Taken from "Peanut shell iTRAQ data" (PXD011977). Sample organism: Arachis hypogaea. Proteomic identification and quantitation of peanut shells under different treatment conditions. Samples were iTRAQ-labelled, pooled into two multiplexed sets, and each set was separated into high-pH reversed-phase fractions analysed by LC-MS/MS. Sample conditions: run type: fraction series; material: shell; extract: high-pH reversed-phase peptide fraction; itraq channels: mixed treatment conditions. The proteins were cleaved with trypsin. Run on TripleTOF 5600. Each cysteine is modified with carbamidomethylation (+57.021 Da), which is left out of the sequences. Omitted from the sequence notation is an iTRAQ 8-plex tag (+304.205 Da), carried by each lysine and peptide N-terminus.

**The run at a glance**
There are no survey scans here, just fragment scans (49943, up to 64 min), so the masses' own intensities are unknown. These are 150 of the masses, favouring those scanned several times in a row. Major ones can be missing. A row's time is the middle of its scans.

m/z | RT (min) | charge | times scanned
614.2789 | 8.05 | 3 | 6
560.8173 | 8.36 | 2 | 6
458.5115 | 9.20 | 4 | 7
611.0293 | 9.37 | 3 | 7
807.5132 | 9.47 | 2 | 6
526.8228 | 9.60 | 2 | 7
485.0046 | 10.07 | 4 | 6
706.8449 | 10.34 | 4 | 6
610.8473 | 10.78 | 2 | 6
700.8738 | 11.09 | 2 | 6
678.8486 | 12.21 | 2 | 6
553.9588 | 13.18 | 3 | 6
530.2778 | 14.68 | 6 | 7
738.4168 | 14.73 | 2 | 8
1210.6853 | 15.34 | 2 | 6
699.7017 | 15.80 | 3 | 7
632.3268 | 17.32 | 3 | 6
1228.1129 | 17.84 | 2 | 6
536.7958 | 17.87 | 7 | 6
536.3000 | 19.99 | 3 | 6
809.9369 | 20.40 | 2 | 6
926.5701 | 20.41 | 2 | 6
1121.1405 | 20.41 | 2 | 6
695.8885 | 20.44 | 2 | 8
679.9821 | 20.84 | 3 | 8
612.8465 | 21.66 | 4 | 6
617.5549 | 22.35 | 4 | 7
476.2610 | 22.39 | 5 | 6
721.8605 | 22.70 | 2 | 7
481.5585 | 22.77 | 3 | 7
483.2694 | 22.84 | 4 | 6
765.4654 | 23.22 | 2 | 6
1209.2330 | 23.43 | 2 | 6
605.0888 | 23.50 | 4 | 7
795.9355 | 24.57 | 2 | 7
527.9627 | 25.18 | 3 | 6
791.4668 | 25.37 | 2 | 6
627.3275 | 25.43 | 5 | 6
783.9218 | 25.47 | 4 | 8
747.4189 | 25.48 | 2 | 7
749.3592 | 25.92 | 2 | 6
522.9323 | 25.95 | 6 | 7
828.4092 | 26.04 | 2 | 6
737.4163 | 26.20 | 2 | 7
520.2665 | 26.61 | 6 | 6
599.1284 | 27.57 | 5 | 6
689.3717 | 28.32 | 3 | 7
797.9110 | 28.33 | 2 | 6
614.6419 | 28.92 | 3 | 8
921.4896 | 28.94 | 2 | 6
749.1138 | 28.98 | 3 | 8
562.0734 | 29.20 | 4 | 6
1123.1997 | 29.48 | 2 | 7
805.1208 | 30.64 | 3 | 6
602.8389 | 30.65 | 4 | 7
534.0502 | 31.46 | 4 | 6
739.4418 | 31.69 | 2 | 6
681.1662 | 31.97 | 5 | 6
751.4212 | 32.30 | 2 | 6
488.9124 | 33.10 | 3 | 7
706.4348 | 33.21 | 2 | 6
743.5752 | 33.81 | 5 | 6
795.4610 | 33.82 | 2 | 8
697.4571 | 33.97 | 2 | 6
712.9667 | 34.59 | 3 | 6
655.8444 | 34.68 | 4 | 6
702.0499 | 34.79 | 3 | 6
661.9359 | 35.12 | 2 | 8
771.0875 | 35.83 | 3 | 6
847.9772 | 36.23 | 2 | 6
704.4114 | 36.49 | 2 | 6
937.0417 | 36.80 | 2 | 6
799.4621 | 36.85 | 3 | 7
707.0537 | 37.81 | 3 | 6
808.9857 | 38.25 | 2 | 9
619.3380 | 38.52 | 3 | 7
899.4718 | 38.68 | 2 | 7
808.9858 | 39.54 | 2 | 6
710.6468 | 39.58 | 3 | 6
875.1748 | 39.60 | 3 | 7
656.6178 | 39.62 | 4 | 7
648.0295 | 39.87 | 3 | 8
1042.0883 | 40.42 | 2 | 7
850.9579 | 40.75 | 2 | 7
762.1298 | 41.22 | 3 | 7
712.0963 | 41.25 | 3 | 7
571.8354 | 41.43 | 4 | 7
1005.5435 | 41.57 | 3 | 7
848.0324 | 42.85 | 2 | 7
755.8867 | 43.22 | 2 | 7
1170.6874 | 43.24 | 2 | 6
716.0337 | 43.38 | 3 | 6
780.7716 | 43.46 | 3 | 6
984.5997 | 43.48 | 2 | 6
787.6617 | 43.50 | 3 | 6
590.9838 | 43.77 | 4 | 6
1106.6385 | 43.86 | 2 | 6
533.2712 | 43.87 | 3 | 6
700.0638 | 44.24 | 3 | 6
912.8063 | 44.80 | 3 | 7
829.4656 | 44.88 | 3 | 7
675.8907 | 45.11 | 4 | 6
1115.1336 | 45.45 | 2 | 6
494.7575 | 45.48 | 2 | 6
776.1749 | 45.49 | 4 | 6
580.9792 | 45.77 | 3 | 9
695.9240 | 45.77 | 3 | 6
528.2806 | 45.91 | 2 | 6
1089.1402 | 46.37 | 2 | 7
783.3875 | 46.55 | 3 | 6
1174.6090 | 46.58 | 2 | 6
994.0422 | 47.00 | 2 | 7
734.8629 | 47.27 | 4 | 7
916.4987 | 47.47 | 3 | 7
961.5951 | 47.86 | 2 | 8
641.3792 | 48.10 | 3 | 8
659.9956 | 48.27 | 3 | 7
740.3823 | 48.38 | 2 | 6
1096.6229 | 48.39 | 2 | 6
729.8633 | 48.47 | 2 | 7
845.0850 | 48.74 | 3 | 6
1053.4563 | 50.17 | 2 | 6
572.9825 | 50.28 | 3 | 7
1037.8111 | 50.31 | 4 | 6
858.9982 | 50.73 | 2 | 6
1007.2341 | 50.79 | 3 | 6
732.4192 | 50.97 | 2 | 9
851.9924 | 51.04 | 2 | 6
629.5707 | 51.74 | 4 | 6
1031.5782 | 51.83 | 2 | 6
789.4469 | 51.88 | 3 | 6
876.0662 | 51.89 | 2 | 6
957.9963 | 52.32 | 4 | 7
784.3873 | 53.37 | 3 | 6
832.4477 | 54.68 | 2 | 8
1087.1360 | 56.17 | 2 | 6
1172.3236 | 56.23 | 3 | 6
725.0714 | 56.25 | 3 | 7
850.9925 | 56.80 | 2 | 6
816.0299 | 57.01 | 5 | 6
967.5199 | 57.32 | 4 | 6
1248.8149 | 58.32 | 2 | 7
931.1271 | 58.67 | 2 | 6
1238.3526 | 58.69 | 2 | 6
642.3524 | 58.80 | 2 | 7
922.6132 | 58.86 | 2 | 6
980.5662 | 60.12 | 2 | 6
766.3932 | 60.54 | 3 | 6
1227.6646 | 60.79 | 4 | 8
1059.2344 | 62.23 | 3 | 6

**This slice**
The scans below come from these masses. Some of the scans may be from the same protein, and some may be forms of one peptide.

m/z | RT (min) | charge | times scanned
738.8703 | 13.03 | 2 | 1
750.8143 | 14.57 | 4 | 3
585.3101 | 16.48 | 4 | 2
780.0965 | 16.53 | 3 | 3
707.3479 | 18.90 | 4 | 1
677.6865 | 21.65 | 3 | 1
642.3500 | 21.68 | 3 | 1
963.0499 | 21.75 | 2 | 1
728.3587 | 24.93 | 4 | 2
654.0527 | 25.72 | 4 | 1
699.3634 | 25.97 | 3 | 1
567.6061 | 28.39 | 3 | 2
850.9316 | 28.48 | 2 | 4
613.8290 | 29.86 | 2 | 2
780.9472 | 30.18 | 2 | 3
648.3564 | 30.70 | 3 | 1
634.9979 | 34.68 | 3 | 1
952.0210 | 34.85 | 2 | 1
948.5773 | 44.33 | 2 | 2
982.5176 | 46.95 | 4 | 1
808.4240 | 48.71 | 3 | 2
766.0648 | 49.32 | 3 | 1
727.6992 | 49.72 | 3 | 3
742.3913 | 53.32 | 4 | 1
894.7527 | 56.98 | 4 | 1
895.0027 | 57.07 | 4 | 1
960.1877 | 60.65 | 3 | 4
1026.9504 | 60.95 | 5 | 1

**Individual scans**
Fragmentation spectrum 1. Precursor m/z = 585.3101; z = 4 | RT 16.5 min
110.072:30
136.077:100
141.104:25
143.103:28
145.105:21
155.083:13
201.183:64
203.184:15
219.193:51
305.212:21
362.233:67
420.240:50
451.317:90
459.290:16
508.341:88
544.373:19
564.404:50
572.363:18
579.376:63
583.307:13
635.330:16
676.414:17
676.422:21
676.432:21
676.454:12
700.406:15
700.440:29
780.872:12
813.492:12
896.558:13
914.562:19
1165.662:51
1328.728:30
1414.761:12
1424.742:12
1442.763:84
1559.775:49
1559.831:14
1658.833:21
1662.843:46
Match: GPIQLTHNYNYGPAGK - 99%
Ions assigned:
- 136.08: imm Y
- 451.32: y1
- 508.34: y2
- 1442.76: b10
- 362.23: b1
- 579.38: y3
- 1165.66: b8
- 1662.84: b12
- 110.07: imm H
- 1328.73: b9
- 700.44: b4
- 305.21: whole tag
- 676.43: y4
- 544.37: a3
- 914.56: b6
- 572.36: b3
- 459.29: b2
- 155.08: int. GP
- 896.56: b6-H2O
- 1424.74: y10

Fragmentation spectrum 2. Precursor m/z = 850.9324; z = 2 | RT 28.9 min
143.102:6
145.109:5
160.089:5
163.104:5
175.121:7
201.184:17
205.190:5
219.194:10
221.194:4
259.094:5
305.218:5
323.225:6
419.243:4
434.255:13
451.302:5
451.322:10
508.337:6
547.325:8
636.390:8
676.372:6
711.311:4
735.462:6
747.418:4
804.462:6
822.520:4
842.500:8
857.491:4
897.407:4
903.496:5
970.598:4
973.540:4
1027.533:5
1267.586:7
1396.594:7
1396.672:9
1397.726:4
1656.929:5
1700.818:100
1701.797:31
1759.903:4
Match: ELEQVSFEMER - 90%
Ions assigned:
- 434.26: b1
- 547.33: b2
- 175.12: y1
- 1267.59: y10
- 676.37: b3
- 903.50: b5
- 711.31: y5
- 897.41: y7

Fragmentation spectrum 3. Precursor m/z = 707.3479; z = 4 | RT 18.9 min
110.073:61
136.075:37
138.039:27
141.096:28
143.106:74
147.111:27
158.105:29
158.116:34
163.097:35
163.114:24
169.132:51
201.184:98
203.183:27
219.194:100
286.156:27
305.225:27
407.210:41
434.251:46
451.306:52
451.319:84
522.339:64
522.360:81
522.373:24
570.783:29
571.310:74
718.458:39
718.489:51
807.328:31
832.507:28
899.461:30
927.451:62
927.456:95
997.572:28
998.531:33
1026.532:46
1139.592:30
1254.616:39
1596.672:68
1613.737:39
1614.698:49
Match: EHGGQNVNNEDDFFSNPVAK - 99%
Ions assigned:
- 927.46: b6
- 451.32: y1
- 522.36: y2
- 571.31: b2
- 1596.67: b12-NH3
- 110.07: imm H
- 718.49: y4
- 434.25: b1
- 1026.53: b7
- 407.21: b5 2+
- 1613.74: b12
- 1254.62: b9
- 998.53: a7
- 899.46: a6
- 570.78: b8 2+
- 832.51: y5
- 286.16: b2 2+

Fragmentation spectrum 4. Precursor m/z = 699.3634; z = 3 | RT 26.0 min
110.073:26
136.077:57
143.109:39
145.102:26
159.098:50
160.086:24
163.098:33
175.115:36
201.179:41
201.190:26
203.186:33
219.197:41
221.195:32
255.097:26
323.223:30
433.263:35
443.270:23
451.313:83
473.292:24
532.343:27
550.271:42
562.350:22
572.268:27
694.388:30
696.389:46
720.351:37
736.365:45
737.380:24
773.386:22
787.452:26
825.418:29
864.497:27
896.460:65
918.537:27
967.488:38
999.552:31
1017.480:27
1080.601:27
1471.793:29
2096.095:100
Match: RNPNVNTFLSVGGGFGR - 90%
Ions assigned:
- 736.37: y8
- 550.27: y6
- 999.55: b6
- 443.27: b5 2+

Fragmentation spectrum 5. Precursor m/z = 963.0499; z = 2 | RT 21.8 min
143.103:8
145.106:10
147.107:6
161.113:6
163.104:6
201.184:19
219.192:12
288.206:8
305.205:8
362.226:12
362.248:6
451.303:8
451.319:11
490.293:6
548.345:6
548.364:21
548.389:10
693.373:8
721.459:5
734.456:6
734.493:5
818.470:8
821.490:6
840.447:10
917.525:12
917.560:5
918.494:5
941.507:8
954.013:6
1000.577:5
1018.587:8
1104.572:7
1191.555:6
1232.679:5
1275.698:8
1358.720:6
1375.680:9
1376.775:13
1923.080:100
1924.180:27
Match: GPAYFTYSPSVK - 90%; else GQQSLVTWATPK isolated at M+1 - 5%
More than one peptide fits the precursor and some of the fragments.
Ions assigned (first sequence):
- 451.32: y1
- 840.45: b5
- 1375.68: b10
- 941.51: b6
- 1104.57: b7
- 821.49: y5
- 954.01: precursor-H2O 2+
- 1232.68: y8

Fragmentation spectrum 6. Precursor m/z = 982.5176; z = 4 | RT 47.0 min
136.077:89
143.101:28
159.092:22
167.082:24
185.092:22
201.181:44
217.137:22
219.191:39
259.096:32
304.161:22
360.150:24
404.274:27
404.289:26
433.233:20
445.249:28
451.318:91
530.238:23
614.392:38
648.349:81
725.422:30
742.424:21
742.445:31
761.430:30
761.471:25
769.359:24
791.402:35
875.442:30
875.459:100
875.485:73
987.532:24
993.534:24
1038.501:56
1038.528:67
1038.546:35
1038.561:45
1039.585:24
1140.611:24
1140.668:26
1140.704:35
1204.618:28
Match: VEDLNYPSFAVPFDTSSGIGGGSNAPTTVQYK - 90%
Ions assigned:
- 451.32: y1
- 136.08: imm Y
- 648.35: b3
- 875.49: b5
- 614.39: y2
- 1038.55: b6
- 742.45: y3
- 725.42: y3-NH3
- 761.43: b4
- 1204.62: b8-H2O
- 404.27: b1
- 1140.67: y7

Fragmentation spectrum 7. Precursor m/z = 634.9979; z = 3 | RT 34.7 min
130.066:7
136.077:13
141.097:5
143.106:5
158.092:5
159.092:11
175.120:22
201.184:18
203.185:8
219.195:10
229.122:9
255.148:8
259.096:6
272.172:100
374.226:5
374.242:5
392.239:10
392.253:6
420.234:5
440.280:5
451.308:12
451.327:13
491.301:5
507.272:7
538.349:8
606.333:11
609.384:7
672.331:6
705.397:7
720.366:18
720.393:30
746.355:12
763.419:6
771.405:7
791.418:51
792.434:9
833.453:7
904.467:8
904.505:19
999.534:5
Match: SVNDAIVEVVEGDPR - 99%
Ions assigned:
- 272.17: y2
- 791.42: b5
- 720.39: b4
- 175.12: y1
- 904.51: b6
- 392.24: b1
- 255.15: y2-NH3
- 771.41: y7
- 672.33: y6
- 158.09: y1-NH3

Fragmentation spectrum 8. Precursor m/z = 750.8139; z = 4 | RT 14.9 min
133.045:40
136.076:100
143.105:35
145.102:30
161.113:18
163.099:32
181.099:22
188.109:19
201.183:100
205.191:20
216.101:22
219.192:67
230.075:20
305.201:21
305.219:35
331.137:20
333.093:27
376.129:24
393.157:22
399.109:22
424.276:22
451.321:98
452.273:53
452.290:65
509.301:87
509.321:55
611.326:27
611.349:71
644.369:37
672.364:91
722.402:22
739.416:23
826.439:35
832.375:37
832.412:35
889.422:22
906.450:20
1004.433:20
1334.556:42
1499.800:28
Match: FGYCGN[+0.9840]TNDYCGDGCQSQCK - 80%; else FGYCGNTN[+0.9840]DYCGDGCQSQCK - 15%
These differ only in where the modification sits.
Ions assigned (first sequence):
- 136.08: imm Y
- 451.32: y1
- 672.36: b3
- 509.30: b2
- 611.35: y2
- 452.27: b1
- 1334.56: b9
- 133.05: imm C(cam)
- 644.37: a3
- 832.41: b4
- 826.44: y4
- 376.13: int. CQS
- 739.42: y3
- 889.42: b5
- 230.08: int. ND
- 1004.43: b6

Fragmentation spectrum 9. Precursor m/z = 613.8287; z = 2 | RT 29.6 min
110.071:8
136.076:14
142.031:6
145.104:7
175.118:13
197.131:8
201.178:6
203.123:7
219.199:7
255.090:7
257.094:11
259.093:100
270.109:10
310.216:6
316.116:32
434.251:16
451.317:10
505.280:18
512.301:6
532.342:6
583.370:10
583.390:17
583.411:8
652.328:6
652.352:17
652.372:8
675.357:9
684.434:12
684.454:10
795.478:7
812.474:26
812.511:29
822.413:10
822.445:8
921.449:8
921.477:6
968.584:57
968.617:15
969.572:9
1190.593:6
Match: unknown

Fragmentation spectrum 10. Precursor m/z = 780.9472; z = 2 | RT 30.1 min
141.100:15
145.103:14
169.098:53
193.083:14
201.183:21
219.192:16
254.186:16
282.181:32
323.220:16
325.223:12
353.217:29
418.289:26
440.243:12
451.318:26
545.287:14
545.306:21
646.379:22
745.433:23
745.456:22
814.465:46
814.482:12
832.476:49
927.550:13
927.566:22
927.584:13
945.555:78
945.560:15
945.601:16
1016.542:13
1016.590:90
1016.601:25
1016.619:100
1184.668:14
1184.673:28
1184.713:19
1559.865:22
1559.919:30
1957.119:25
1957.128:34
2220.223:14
Match: LNNVSLAPAIASS - 99%
Ions assigned:
- 832.48: b5
- 814.47: b5-H2O
- 282.18: int. LAP
- 353.22: int. LAPA
- 418.29: b1
- 1016.60: b7
- 646.38: b3
- 745.46: b4
- 1184.71: b9
- 945.56: b6
- 545.29: y6
- 193.08: y2
- 927.55: b6-H2O

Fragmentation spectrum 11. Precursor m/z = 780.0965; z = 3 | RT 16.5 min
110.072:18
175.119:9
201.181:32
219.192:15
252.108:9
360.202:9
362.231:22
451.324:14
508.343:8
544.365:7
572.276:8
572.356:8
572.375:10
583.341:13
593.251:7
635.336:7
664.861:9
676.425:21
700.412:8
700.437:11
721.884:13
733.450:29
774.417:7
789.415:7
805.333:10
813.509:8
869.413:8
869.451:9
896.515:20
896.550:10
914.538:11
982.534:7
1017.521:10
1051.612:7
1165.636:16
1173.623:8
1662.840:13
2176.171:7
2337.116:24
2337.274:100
Same neutral mass as scan 1, at another charge and at about the same time. Recurring here: scan 1's b1, b3, b4, b12, y1, y2 and y4.
Match: GPIQLTHNYNYGPAGK - 99%
Ions assigned:
- 733.45: y5
- 362.23: b1
- 676.43: y4
- 896.52: y6
- 110.07: imm H
- 451.32: y1
- 721.88: b10 2+
- 583.34: b8 2+
- 1662.84: b12
- 700.44: b4
- 896.55: b6-H2O
- 572.38: b3
- 252.11: int. HN
- 664.86: b9 2+
- 813.51: b5
- 1173.62: y8
- 508.34: y2
- 774.42: precursor-NH3 3+
- 1051.61: b7

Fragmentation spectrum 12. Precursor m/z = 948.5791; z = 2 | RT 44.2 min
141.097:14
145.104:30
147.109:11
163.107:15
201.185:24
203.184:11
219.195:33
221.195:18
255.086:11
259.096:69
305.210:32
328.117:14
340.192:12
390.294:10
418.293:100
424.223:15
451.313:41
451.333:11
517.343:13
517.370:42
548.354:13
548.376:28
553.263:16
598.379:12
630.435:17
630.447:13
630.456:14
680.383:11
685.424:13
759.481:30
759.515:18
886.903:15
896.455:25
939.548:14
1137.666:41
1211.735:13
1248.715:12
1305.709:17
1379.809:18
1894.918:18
Match: IVIEPEILSFK - 99%
Ions assigned:
- 418.29: b1
- 517.37: b2
- 1137.67: y7
- 451.31: y1
- 305.21: whole tag
- 759.48: b4
- 1379.81: y9
- 1211.74: b8
- 685.42: y3
- 630.45: b3
- 598.38: y2
- 1248.72: y8-H2O
- 390.29: a1

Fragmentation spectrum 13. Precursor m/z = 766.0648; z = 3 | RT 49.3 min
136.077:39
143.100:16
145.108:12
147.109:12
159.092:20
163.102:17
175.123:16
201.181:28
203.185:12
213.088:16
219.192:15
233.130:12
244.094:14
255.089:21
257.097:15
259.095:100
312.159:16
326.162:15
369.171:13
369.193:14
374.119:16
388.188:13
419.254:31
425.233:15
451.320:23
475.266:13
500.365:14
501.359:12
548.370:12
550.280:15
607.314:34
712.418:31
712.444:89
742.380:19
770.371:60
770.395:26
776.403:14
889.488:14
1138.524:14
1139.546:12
Match: NMGYPVDGLAFDPDLVIR - 90%
Ions assigned:
- 712.44: y6
- 770.37: b4
- 136.08: imm Y
- 607.31: b3
- 419.25: b1
- 742.38: a4
- 500.37: y4

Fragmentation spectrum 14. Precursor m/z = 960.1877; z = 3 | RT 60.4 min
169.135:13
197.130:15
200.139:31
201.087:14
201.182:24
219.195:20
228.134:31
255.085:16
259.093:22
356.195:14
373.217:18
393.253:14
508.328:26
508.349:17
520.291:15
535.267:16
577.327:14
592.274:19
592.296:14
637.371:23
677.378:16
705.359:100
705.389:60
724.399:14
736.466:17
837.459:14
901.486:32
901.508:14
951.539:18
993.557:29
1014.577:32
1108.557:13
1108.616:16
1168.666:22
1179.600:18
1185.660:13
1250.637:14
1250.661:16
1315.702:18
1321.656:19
Match: DDGIPVITAEELAAADGVLFGFPTR - 99%
Ions assigned:
- 705.36: b4
- 901.49: b6
- 1014.58: b7
- 993.56: y9
- 1168.67: b9-H2O
- 259.09: int. EE
- 1179.60: y11
- 373.22: y3
- 1315.70: b10
- 677.38: a4
- 1250.66: y12
- 535.27: b2
- 197.13: int. PV
- 520.29: y4
- 592.30: b3
- 201.09: int. AE
- 837.46: y7
- 356.20: y3-NH3
- 1108.56: y10
- 169.14: int. PV-CO

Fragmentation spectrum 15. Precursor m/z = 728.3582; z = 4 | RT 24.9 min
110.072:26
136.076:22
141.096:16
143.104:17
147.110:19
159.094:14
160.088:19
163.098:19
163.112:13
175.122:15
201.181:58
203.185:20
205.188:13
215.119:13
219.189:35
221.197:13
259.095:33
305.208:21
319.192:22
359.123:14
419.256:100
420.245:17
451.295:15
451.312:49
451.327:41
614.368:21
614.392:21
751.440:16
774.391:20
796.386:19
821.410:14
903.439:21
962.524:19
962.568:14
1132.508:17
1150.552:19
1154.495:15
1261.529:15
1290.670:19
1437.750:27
Match: NPEEEN[+0.9840]GGELVFGGVDPNHYK - 90%
Ions assigned:
- 419.26: b1
- 451.31: y1
- 259.10: int. EE
- 1437.75: y10
- 110.07: imm H
- 136.08: imm Y
- 903.44: b5
- 614.39: y2
- 774.39: b4
- 962.52: y5
- 1290.67: y9
- 1132.51: b8
- 751.44: y3
- 1261.53: b9

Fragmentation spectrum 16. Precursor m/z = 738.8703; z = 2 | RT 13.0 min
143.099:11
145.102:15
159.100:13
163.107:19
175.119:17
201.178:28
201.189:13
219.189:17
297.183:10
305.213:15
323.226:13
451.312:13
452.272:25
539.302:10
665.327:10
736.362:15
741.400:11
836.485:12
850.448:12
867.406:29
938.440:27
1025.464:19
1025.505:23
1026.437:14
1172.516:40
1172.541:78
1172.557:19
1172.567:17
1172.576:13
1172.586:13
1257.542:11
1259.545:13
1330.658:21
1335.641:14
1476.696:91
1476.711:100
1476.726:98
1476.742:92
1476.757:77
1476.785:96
Match: FSAMASQSSTR - 90%
Ions assigned:
- 1476.74: precursor
- 867.41: y8
- 938.44: y9
- 1025.46: y10
- 175.12: y1
- 736.36: y7
- 305.21: whole tag
- 741.40: b4
- 539.30: b2
- 665.33: y6

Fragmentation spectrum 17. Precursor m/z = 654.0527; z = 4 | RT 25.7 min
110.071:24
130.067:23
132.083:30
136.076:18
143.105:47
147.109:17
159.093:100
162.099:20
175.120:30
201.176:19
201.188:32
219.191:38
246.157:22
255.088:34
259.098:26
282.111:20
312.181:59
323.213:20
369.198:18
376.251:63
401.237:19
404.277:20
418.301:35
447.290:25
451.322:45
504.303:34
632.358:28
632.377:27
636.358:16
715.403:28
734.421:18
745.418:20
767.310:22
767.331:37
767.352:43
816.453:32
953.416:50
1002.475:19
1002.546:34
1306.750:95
Match: AAGQTWEDPSLAEWPENDHR - 90%
Ions assigned:
- 159.09: imm W
- 376.25: b1
- 312.18: y2
- 953.42: y7
- 767.35: y6
- 504.30: b3
- 175.12: y1
- 632.36: b4
- 715.40: b5-H2O
- 447.29: b2
- 110.07: imm H

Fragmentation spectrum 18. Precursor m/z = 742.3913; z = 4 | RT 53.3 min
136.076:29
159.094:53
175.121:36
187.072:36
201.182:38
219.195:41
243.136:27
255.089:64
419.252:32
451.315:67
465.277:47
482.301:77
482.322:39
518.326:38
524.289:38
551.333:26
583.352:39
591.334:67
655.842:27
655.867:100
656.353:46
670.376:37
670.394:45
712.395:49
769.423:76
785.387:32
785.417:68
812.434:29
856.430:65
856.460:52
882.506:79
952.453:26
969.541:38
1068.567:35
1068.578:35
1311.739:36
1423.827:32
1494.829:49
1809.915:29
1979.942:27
Match: NVHNLWLELAEGETSLADSTPPIR - 99%
Ions assigned:
- 655.87: b8 2+
- 882.51: b5
- 482.30: y4
- 769.42: b4
- 785.42: y7
- 591.33: b7 2+
- 159.09: imm W
- 856.46: y8
- 712.40: b9 2+
- 1494.83: b10
- 465.28: y4-NH3
- 670.39: y6
- 583.35: y5
- 969.54: y9
- 518.33: b2
- 187.07: int. EG
- 175.12: y1
- 1068.58: b6
- 419.25: b1
- 1423.83: b9
- 812.43: b11 2+
- 1809.92: b13

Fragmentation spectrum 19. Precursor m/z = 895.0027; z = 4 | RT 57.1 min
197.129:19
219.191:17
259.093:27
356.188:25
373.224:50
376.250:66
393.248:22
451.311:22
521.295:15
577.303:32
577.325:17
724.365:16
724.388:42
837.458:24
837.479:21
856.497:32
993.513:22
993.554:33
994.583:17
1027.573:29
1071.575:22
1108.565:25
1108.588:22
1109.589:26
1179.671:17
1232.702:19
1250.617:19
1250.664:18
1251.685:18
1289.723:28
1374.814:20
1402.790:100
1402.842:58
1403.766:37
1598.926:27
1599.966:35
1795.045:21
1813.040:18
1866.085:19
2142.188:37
Match: APPKDDGIPVITAEELAAADGVLFGFPTR isolated at M+1 - 99%
Ions assigned:
- 1402.79: b8
- 376.25: b1
- 373.22: y3
- 724.39: y6
- 2142.19: b15
- 993.55: y9
- 856.50: b11 2+
- 577.30: y5
- 1289.72: b7
- 1598.93: b10
- 259.09: int. EE
- 1109.59: y10 isotope
- 356.19: y3-NH3
- 837.46: y7
- 1108.59: y10
- 1795.05: b12-H2O
- 1374.81: a8
- 197.13: int. PV
- 1866.09: b13-H2O
- 1232.70: b6
- 1250.66: y12
- 1813.04: b12

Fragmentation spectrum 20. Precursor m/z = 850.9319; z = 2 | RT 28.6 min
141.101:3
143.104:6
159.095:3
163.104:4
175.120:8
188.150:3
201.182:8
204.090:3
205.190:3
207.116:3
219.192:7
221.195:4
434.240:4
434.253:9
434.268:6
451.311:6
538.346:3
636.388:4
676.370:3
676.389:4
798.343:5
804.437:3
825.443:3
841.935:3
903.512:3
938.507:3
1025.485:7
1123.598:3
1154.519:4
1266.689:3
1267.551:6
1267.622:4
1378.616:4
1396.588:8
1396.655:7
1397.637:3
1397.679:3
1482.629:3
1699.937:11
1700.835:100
The same precursor as scan 2 and at about the same time. Recurring here: scan 2's b1, b5 and y1.
Match: ELEQVSFEMER - 99%
Ions assigned:
- 434.25: b1
- 175.12: y1
- 1025.49: y8
- 798.34: y6
- 1267.62: y10
- 676.39: b3
- 1154.52: y9
- 903.51: b5
- 1397.68: b9
- 804.44: b4
- 841.94: precursor-H2O 2+

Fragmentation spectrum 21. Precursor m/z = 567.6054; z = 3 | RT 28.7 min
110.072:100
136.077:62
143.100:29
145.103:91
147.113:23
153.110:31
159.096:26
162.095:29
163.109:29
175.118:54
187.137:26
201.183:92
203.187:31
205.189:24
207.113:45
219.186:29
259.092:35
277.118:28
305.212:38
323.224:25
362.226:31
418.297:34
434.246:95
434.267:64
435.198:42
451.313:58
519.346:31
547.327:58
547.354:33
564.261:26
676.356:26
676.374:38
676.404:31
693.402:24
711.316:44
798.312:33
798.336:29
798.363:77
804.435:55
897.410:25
Same neutral mass as scan 20, in a different charge state and at about the same time. The peaks in common include scan 20's b1, b3, b4, y1 and y6.
Match: ELEQVSFEMER - 99%
Ions assigned:
- 434.25: b1
- 547.33: b2
- 804.44: b4
- 175.12: y1
- 711.32: y5
- 435.20: y3
- 305.21: whole tag
- 676.37: b3
- 519.35: a2
- 798.34: y6
- 897.41: y7

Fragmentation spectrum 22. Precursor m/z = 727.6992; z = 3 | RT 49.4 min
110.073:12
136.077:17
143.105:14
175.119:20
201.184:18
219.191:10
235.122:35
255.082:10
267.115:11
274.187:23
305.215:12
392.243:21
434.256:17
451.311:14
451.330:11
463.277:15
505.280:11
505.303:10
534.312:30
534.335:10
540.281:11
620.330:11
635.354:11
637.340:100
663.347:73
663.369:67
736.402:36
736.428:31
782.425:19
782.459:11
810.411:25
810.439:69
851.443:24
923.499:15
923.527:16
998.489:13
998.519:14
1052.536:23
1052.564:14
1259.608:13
Match: SAAEFLEMFDVPHEVR - 99%
Ions assigned:
- 637.34: y5
- 810.44: b5
- 663.37: b4
- 736.40: y6
- 534.31: b3
- 851.44: y7
- 274.19: y2
- 392.24: b1
- 175.12: y1
- 923.53: b6
- 463.28: b2
- 1052.56: b7
- 998.52: y8
- 110.07: imm H
- 305.22: whole tag
- 540.28: y4

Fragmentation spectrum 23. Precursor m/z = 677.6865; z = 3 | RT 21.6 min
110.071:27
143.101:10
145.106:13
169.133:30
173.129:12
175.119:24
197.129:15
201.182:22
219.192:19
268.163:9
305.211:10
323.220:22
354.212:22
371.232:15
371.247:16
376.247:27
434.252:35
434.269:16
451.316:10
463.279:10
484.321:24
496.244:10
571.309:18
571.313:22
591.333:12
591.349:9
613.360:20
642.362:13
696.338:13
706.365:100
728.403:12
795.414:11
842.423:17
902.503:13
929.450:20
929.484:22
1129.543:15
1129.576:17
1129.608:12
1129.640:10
Match: ASQDPVSLSNDELPVR - 99%
Ions assigned:
- 706.37: b4
- 169.13: int. PV-CO
- 376.25: b1
- 175.12: y1
- 484.32: y4
- 929.48: y8
- 354.21: y3-NH3
- 613.36: y5
- 842.42: y7
- 1129.58: y10
- 371.25: y3
- 197.13: int. PV
- 902.50: b6
- 591.33: b3
- 728.40: y6
- 463.28: b2
- 305.21: whole tag

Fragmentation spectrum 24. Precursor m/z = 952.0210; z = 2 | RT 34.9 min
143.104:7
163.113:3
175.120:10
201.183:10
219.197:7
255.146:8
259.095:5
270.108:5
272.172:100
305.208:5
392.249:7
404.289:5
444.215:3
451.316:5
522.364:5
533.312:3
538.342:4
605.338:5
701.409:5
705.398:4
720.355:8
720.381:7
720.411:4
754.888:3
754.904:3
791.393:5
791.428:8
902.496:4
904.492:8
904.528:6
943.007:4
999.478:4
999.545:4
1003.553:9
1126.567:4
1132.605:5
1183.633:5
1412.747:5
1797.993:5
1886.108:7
The same neutral mass as scan 7, at another charge and at about the same time. The peaks in common include that scan's b1, b4, b5, b6, y1 and y2.
Match: SVNDAIVEVVEGDPR - 99%
Ions assigned:
- 272.17: y2
- 175.12: y1
- 1003.55: b7
- 255.15: y2-NH3
- 791.43: b5
- 904.49: b6
- 720.38: b4
- 392.25: b1
- 1183.63: y11
- 1132.61: b8
- 270.11: int. GDP
- 943.01: precursor-H2O 2+
- 444.22: y4

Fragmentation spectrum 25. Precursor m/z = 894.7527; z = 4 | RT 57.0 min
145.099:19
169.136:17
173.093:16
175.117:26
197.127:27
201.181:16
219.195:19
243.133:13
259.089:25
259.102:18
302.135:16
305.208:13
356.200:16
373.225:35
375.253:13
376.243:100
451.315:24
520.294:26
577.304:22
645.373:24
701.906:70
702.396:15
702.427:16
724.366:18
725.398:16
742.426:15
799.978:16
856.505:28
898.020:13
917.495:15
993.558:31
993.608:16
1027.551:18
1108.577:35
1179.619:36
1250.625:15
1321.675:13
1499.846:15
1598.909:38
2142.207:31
Compared with scan 14, the neutral mass is about 697.44 Da heavier. The peaks in common include scan 14's y3, y4, y9, y10 and y11. Shifted by that mass: that scan's b6 to 1598.91 (b10 here).
Match: APPKDDGIPVITAEELAAADGVLFGFPTR - 99%
Ions assigned:
- 376.24: b1
- 701.91: b8 2+
- 1598.91: b10
- 1179.62: y11
- 373.23: y3
- 1108.58: y10
- 993.56: y9
- 2142.21: b15
- 856.51: b11 2+
- 197.13: int. PV
- 520.29: y4
- 175.12: y1
- 259.09: int. EE
- 645.37: b7 2+
- 577.30: y5
- 724.37: y6
- 173.09: int. TA
- 356.20: y3-NH3
- 799.98: b10 2+
- 302.14: int. TAE
- 1250.63: y12
- 1499.85: b9
- 898.02: b12-H2O 2+
- 1321.68: y13
- 243.13: int. EL

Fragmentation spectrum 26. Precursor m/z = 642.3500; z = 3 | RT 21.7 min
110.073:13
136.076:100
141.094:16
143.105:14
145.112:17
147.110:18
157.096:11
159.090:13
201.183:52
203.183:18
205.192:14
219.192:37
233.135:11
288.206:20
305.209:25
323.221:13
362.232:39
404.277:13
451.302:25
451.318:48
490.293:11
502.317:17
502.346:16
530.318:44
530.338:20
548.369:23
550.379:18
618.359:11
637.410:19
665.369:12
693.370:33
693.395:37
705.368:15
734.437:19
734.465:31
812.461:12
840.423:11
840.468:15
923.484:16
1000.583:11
Match: GPAYFTYSPSVK - 99%
Ions assigned:
- 136.08: imm Y
- 451.32: y1
- 530.32: b3
- 362.23: b1
- 693.40: b4
- 734.47: y4
- 305.21: whole tag
- 637.41: y3
- 550.38: y2
- 502.32: a3
- 923.48: b6-H2O
- 840.47: b5
- 812.46: a5

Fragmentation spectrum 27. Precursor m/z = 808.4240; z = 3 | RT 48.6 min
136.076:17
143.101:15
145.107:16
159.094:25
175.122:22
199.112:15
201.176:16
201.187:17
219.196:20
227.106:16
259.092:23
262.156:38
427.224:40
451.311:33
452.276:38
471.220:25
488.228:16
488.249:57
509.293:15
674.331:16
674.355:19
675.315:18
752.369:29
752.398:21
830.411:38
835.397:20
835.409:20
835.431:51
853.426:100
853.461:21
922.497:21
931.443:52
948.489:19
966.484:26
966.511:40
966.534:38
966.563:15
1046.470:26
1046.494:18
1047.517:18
Match: FGENTIIANIDTGVWPESR - 99%
Ions assigned:
- 853.43: b5
- 488.25: y4
- 835.43: b5-H2O
- 966.51: b6
- 830.41: y7
- 262.16: y2
- 452.28: b1
- 471.22: y4-NH3
- 159.09: imm W
- 175.12: y1
- 752.40: b4
- 1046.49: y9
- 674.33: y5
- 509.29: b2

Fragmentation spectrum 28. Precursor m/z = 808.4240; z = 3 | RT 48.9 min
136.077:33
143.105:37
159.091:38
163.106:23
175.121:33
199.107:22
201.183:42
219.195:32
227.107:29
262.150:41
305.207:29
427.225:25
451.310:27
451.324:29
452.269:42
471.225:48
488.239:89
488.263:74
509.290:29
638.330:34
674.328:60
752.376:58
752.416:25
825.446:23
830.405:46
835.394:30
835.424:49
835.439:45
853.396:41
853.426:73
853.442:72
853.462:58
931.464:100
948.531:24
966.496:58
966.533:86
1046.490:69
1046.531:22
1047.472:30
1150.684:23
Same precursor as scan 27 and at about the same time. Recurring here: scan 27's b5, b6, y1, y2, y4, y5, y7 and y9.
Match: FGENTIIANIDTGVWPESR - 99%
Ions assigned:
- 931.46: y8
- 488.24: y4
- 966.53: b6
- 853.44: b5
- 1046.49: y9
- 674.33: y5
- 752.38: b4
- 835.42: b5-H2O
- 471.23: y4-NH3
- 830.41: y7
- 262.15: y2
- 159.09: imm W
- 175.12: y1
- 825.45: a5

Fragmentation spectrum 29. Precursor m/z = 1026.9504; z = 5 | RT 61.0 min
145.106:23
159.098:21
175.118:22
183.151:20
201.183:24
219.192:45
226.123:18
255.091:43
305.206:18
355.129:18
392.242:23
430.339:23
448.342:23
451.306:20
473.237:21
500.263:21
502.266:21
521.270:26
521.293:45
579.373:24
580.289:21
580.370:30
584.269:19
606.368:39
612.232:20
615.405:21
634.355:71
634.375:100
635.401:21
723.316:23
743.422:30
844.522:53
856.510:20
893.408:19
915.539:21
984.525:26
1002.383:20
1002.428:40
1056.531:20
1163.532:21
Match: SEIPIAQENQEILDLVDSSTPLPPWFTEEDLATYGALYEK - 60%
Ions assigned:
- 634.38: b3
- 844.52: b5
- 521.29: b2
- 606.37: a3
- 580.37: y2
- 743.42: y3
- 392.24: b1
- 915.54: b6
- 856.51: y4

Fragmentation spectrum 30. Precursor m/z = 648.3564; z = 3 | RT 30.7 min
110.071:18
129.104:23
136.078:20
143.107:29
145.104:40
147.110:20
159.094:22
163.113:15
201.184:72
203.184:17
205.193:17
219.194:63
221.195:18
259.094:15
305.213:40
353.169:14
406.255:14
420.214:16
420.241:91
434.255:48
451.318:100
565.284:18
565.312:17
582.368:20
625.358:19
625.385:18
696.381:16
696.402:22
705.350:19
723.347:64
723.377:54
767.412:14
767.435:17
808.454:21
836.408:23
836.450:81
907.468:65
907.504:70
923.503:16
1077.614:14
Match: EMTGLAIGVANMK - 99%
Ions assigned:
- 451.32: y1
- 836.45: b5
- 434.26: b1
- 305.21: whole tag
- 696.40: y3
- 808.45: a5
- 705.35: b4-H2O
- 767.44: y4
- 406.26: a1

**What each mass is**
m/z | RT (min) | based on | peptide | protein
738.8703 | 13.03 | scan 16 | FSAMASQSSTR | GH18 domain-containing protein (A0A445AVP4)
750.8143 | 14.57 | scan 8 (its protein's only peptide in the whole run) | FGYCGN[+0.9840]TNDYCGDGCQSQCK (site uncertain) | chitinase (A0A445EU47) (rests on one peptide)
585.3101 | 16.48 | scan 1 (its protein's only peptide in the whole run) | GPIQLTHNYNYGPAGK | chitinase (A0A445EU47) (rests on one peptide)
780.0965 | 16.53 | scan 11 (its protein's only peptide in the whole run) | GPIQLTHNYNYGPAGK | chitinase (A0A445EU47) (rests on one peptide)
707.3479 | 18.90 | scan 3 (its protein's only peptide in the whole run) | EHGGQNVNNEDDFFSNPVAK | mannan endo-1,4-beta-mannosidase (A0A445CN38) (rests on one peptide)
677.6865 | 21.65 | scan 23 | ASQDPVSLSNDELPVR | phosphoribosylaminoimidazole carboxylase (A0A445BJG0)
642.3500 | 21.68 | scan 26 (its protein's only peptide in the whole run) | GPAYFTYSPSVK | Histone-lysine N-methyltransferase (A0A444YQF6) (rests on one peptide)
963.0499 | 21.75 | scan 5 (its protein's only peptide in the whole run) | GPAYFTYSPSVK | Histone-lysine N-methyltransferase (A0A444YQF6) (rests on one peptide)
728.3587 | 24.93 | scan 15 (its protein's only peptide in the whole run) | NPEEEN[+0.9840]GGELVFGGVDPNHYK | Aspartic proteinase (A0A445EL42) (rests on one peptide)
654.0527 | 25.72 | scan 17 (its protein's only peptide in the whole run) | AAGQTWEDPSLAEWPENDHR | RRM domain-containing protein (A0A445ES16) (rests on one peptide)
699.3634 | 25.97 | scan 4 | RNPNVNTFLSVGGGFGR | GH18 domain-containing protein (A0A445AVP4)
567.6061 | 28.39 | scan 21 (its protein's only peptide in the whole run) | ELEQVSFEMER | Protein CROWDED NUCLEI (A0A445ARD3) (rests on one peptide)
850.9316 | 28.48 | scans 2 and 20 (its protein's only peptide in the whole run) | ELEQVSFEMER | Protein CROWDED NUCLEI (A0A445ARD3) (rests on one peptide)
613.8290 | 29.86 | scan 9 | unknown | -
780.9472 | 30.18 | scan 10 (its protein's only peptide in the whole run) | LNNVSLAPAIASS | 3-hydroxyisobutyrate dehydrogenase-like 1, mitochondrial (A0A445DY80) (rests on one peptide)
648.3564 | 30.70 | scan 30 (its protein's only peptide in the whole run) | EMTGLAIGVANMK | peptidylprolyl isomerase (A0A445CPW1) (rests on one peptide)
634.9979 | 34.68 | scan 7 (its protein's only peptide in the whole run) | SVNDAIVEVVEGDPR | UspA domain-containing protein (A0A444YI97) (rests on one peptide)
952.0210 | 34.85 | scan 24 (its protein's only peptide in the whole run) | SVNDAIVEVVEGDPR | UspA domain-containing protein (A0A444YI97) (rests on one peptide)
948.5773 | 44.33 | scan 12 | IVIEPEILSFK | a variant or close relative of Subtilisin-like protease SBT1.7 (A0A445BUN6)
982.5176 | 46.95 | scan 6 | VEDLNYPSFAVPFDTSSGIGGGSNAPTTVQYK | Subtilisin-like protease SBT1.7 (A0A445BUN6)
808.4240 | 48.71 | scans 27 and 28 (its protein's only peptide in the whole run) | FGENTIIANIDTGVWPESR | Subtilisin-like protease (A0A444ZQJ8) (rests on one peptide)
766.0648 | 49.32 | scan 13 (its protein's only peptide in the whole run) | NMGYPVDGLAFDPDLVIR | 5'-nucleotidase domain-containing protein (A0A445EKR7) (rests on one peptide)
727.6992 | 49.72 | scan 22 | SAAEFLEMFDVPHEVR | phosphoribosylaminoimidazole carboxylase (A0A445BJG0)
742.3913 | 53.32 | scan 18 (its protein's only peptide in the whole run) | NVHNLWLELAEGETSLADSTPPIR | Nudix hydrolase domain-containing protein (A0A445B665) (rests on one peptide)
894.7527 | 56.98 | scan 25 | APPKDDGIPVITAEELAAADGVLFGFPTR | NAD(P)H dehydrogenase (quinone) (A0A444WS95)
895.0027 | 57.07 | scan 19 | APPKDDGIPVITAEELAAADGVLFGFPTR isolated at M+1 | NAD(P)H dehydrogenase (quinone) (A0A444WS95)
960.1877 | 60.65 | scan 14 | DDGIPVITAEELAAADGVLFGFPTR | NAD(P)H dehydrogenase (quinone) (A0A444WS95)
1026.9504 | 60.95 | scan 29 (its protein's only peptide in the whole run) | SEIPIAQENQEILDLVDSSTPLPPWFTEEDLATYGALYEK (uncertain) | AB hydrolase-1 domain-containing protein (A0A445DR99), if the peptide is right (rests on one peptide)

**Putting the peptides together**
- Scans 1, 8 and 11: 2 peptides of chitinase (Ahy_A01g003889, A0A445EU47). These scans cover residues 50-69 and 200-215 of its 328 residues.
- Scans 4 and 16: 2 peptides of GH18 domain-containing protein (Ahy_B01g055225, A0A445AVP4). These scans cover residues 84-100 and 106-116 of its 387 residues.
- Scans 6 and 12: 2 peptides of Subtilisin-like protease SBT1.7 (Ahy_A08g038924, A0A445BUN6) or of its close relatives.
- Scans 14, 19 and 25: 2 peptides of NAD(P)H dehydrogenase (quinone) (Ahy_Scaffold1g106808, A0A444WS95). These scans cover residues 117-145 of its 265 residues.
- Scans 22 and 23: 2 peptides of phosphoribosylaminoimidazole carboxylase (Ahy_A09g044030, A0A445BJG0). These scans cover residues 67-82 and 490-505 of its 640 residues.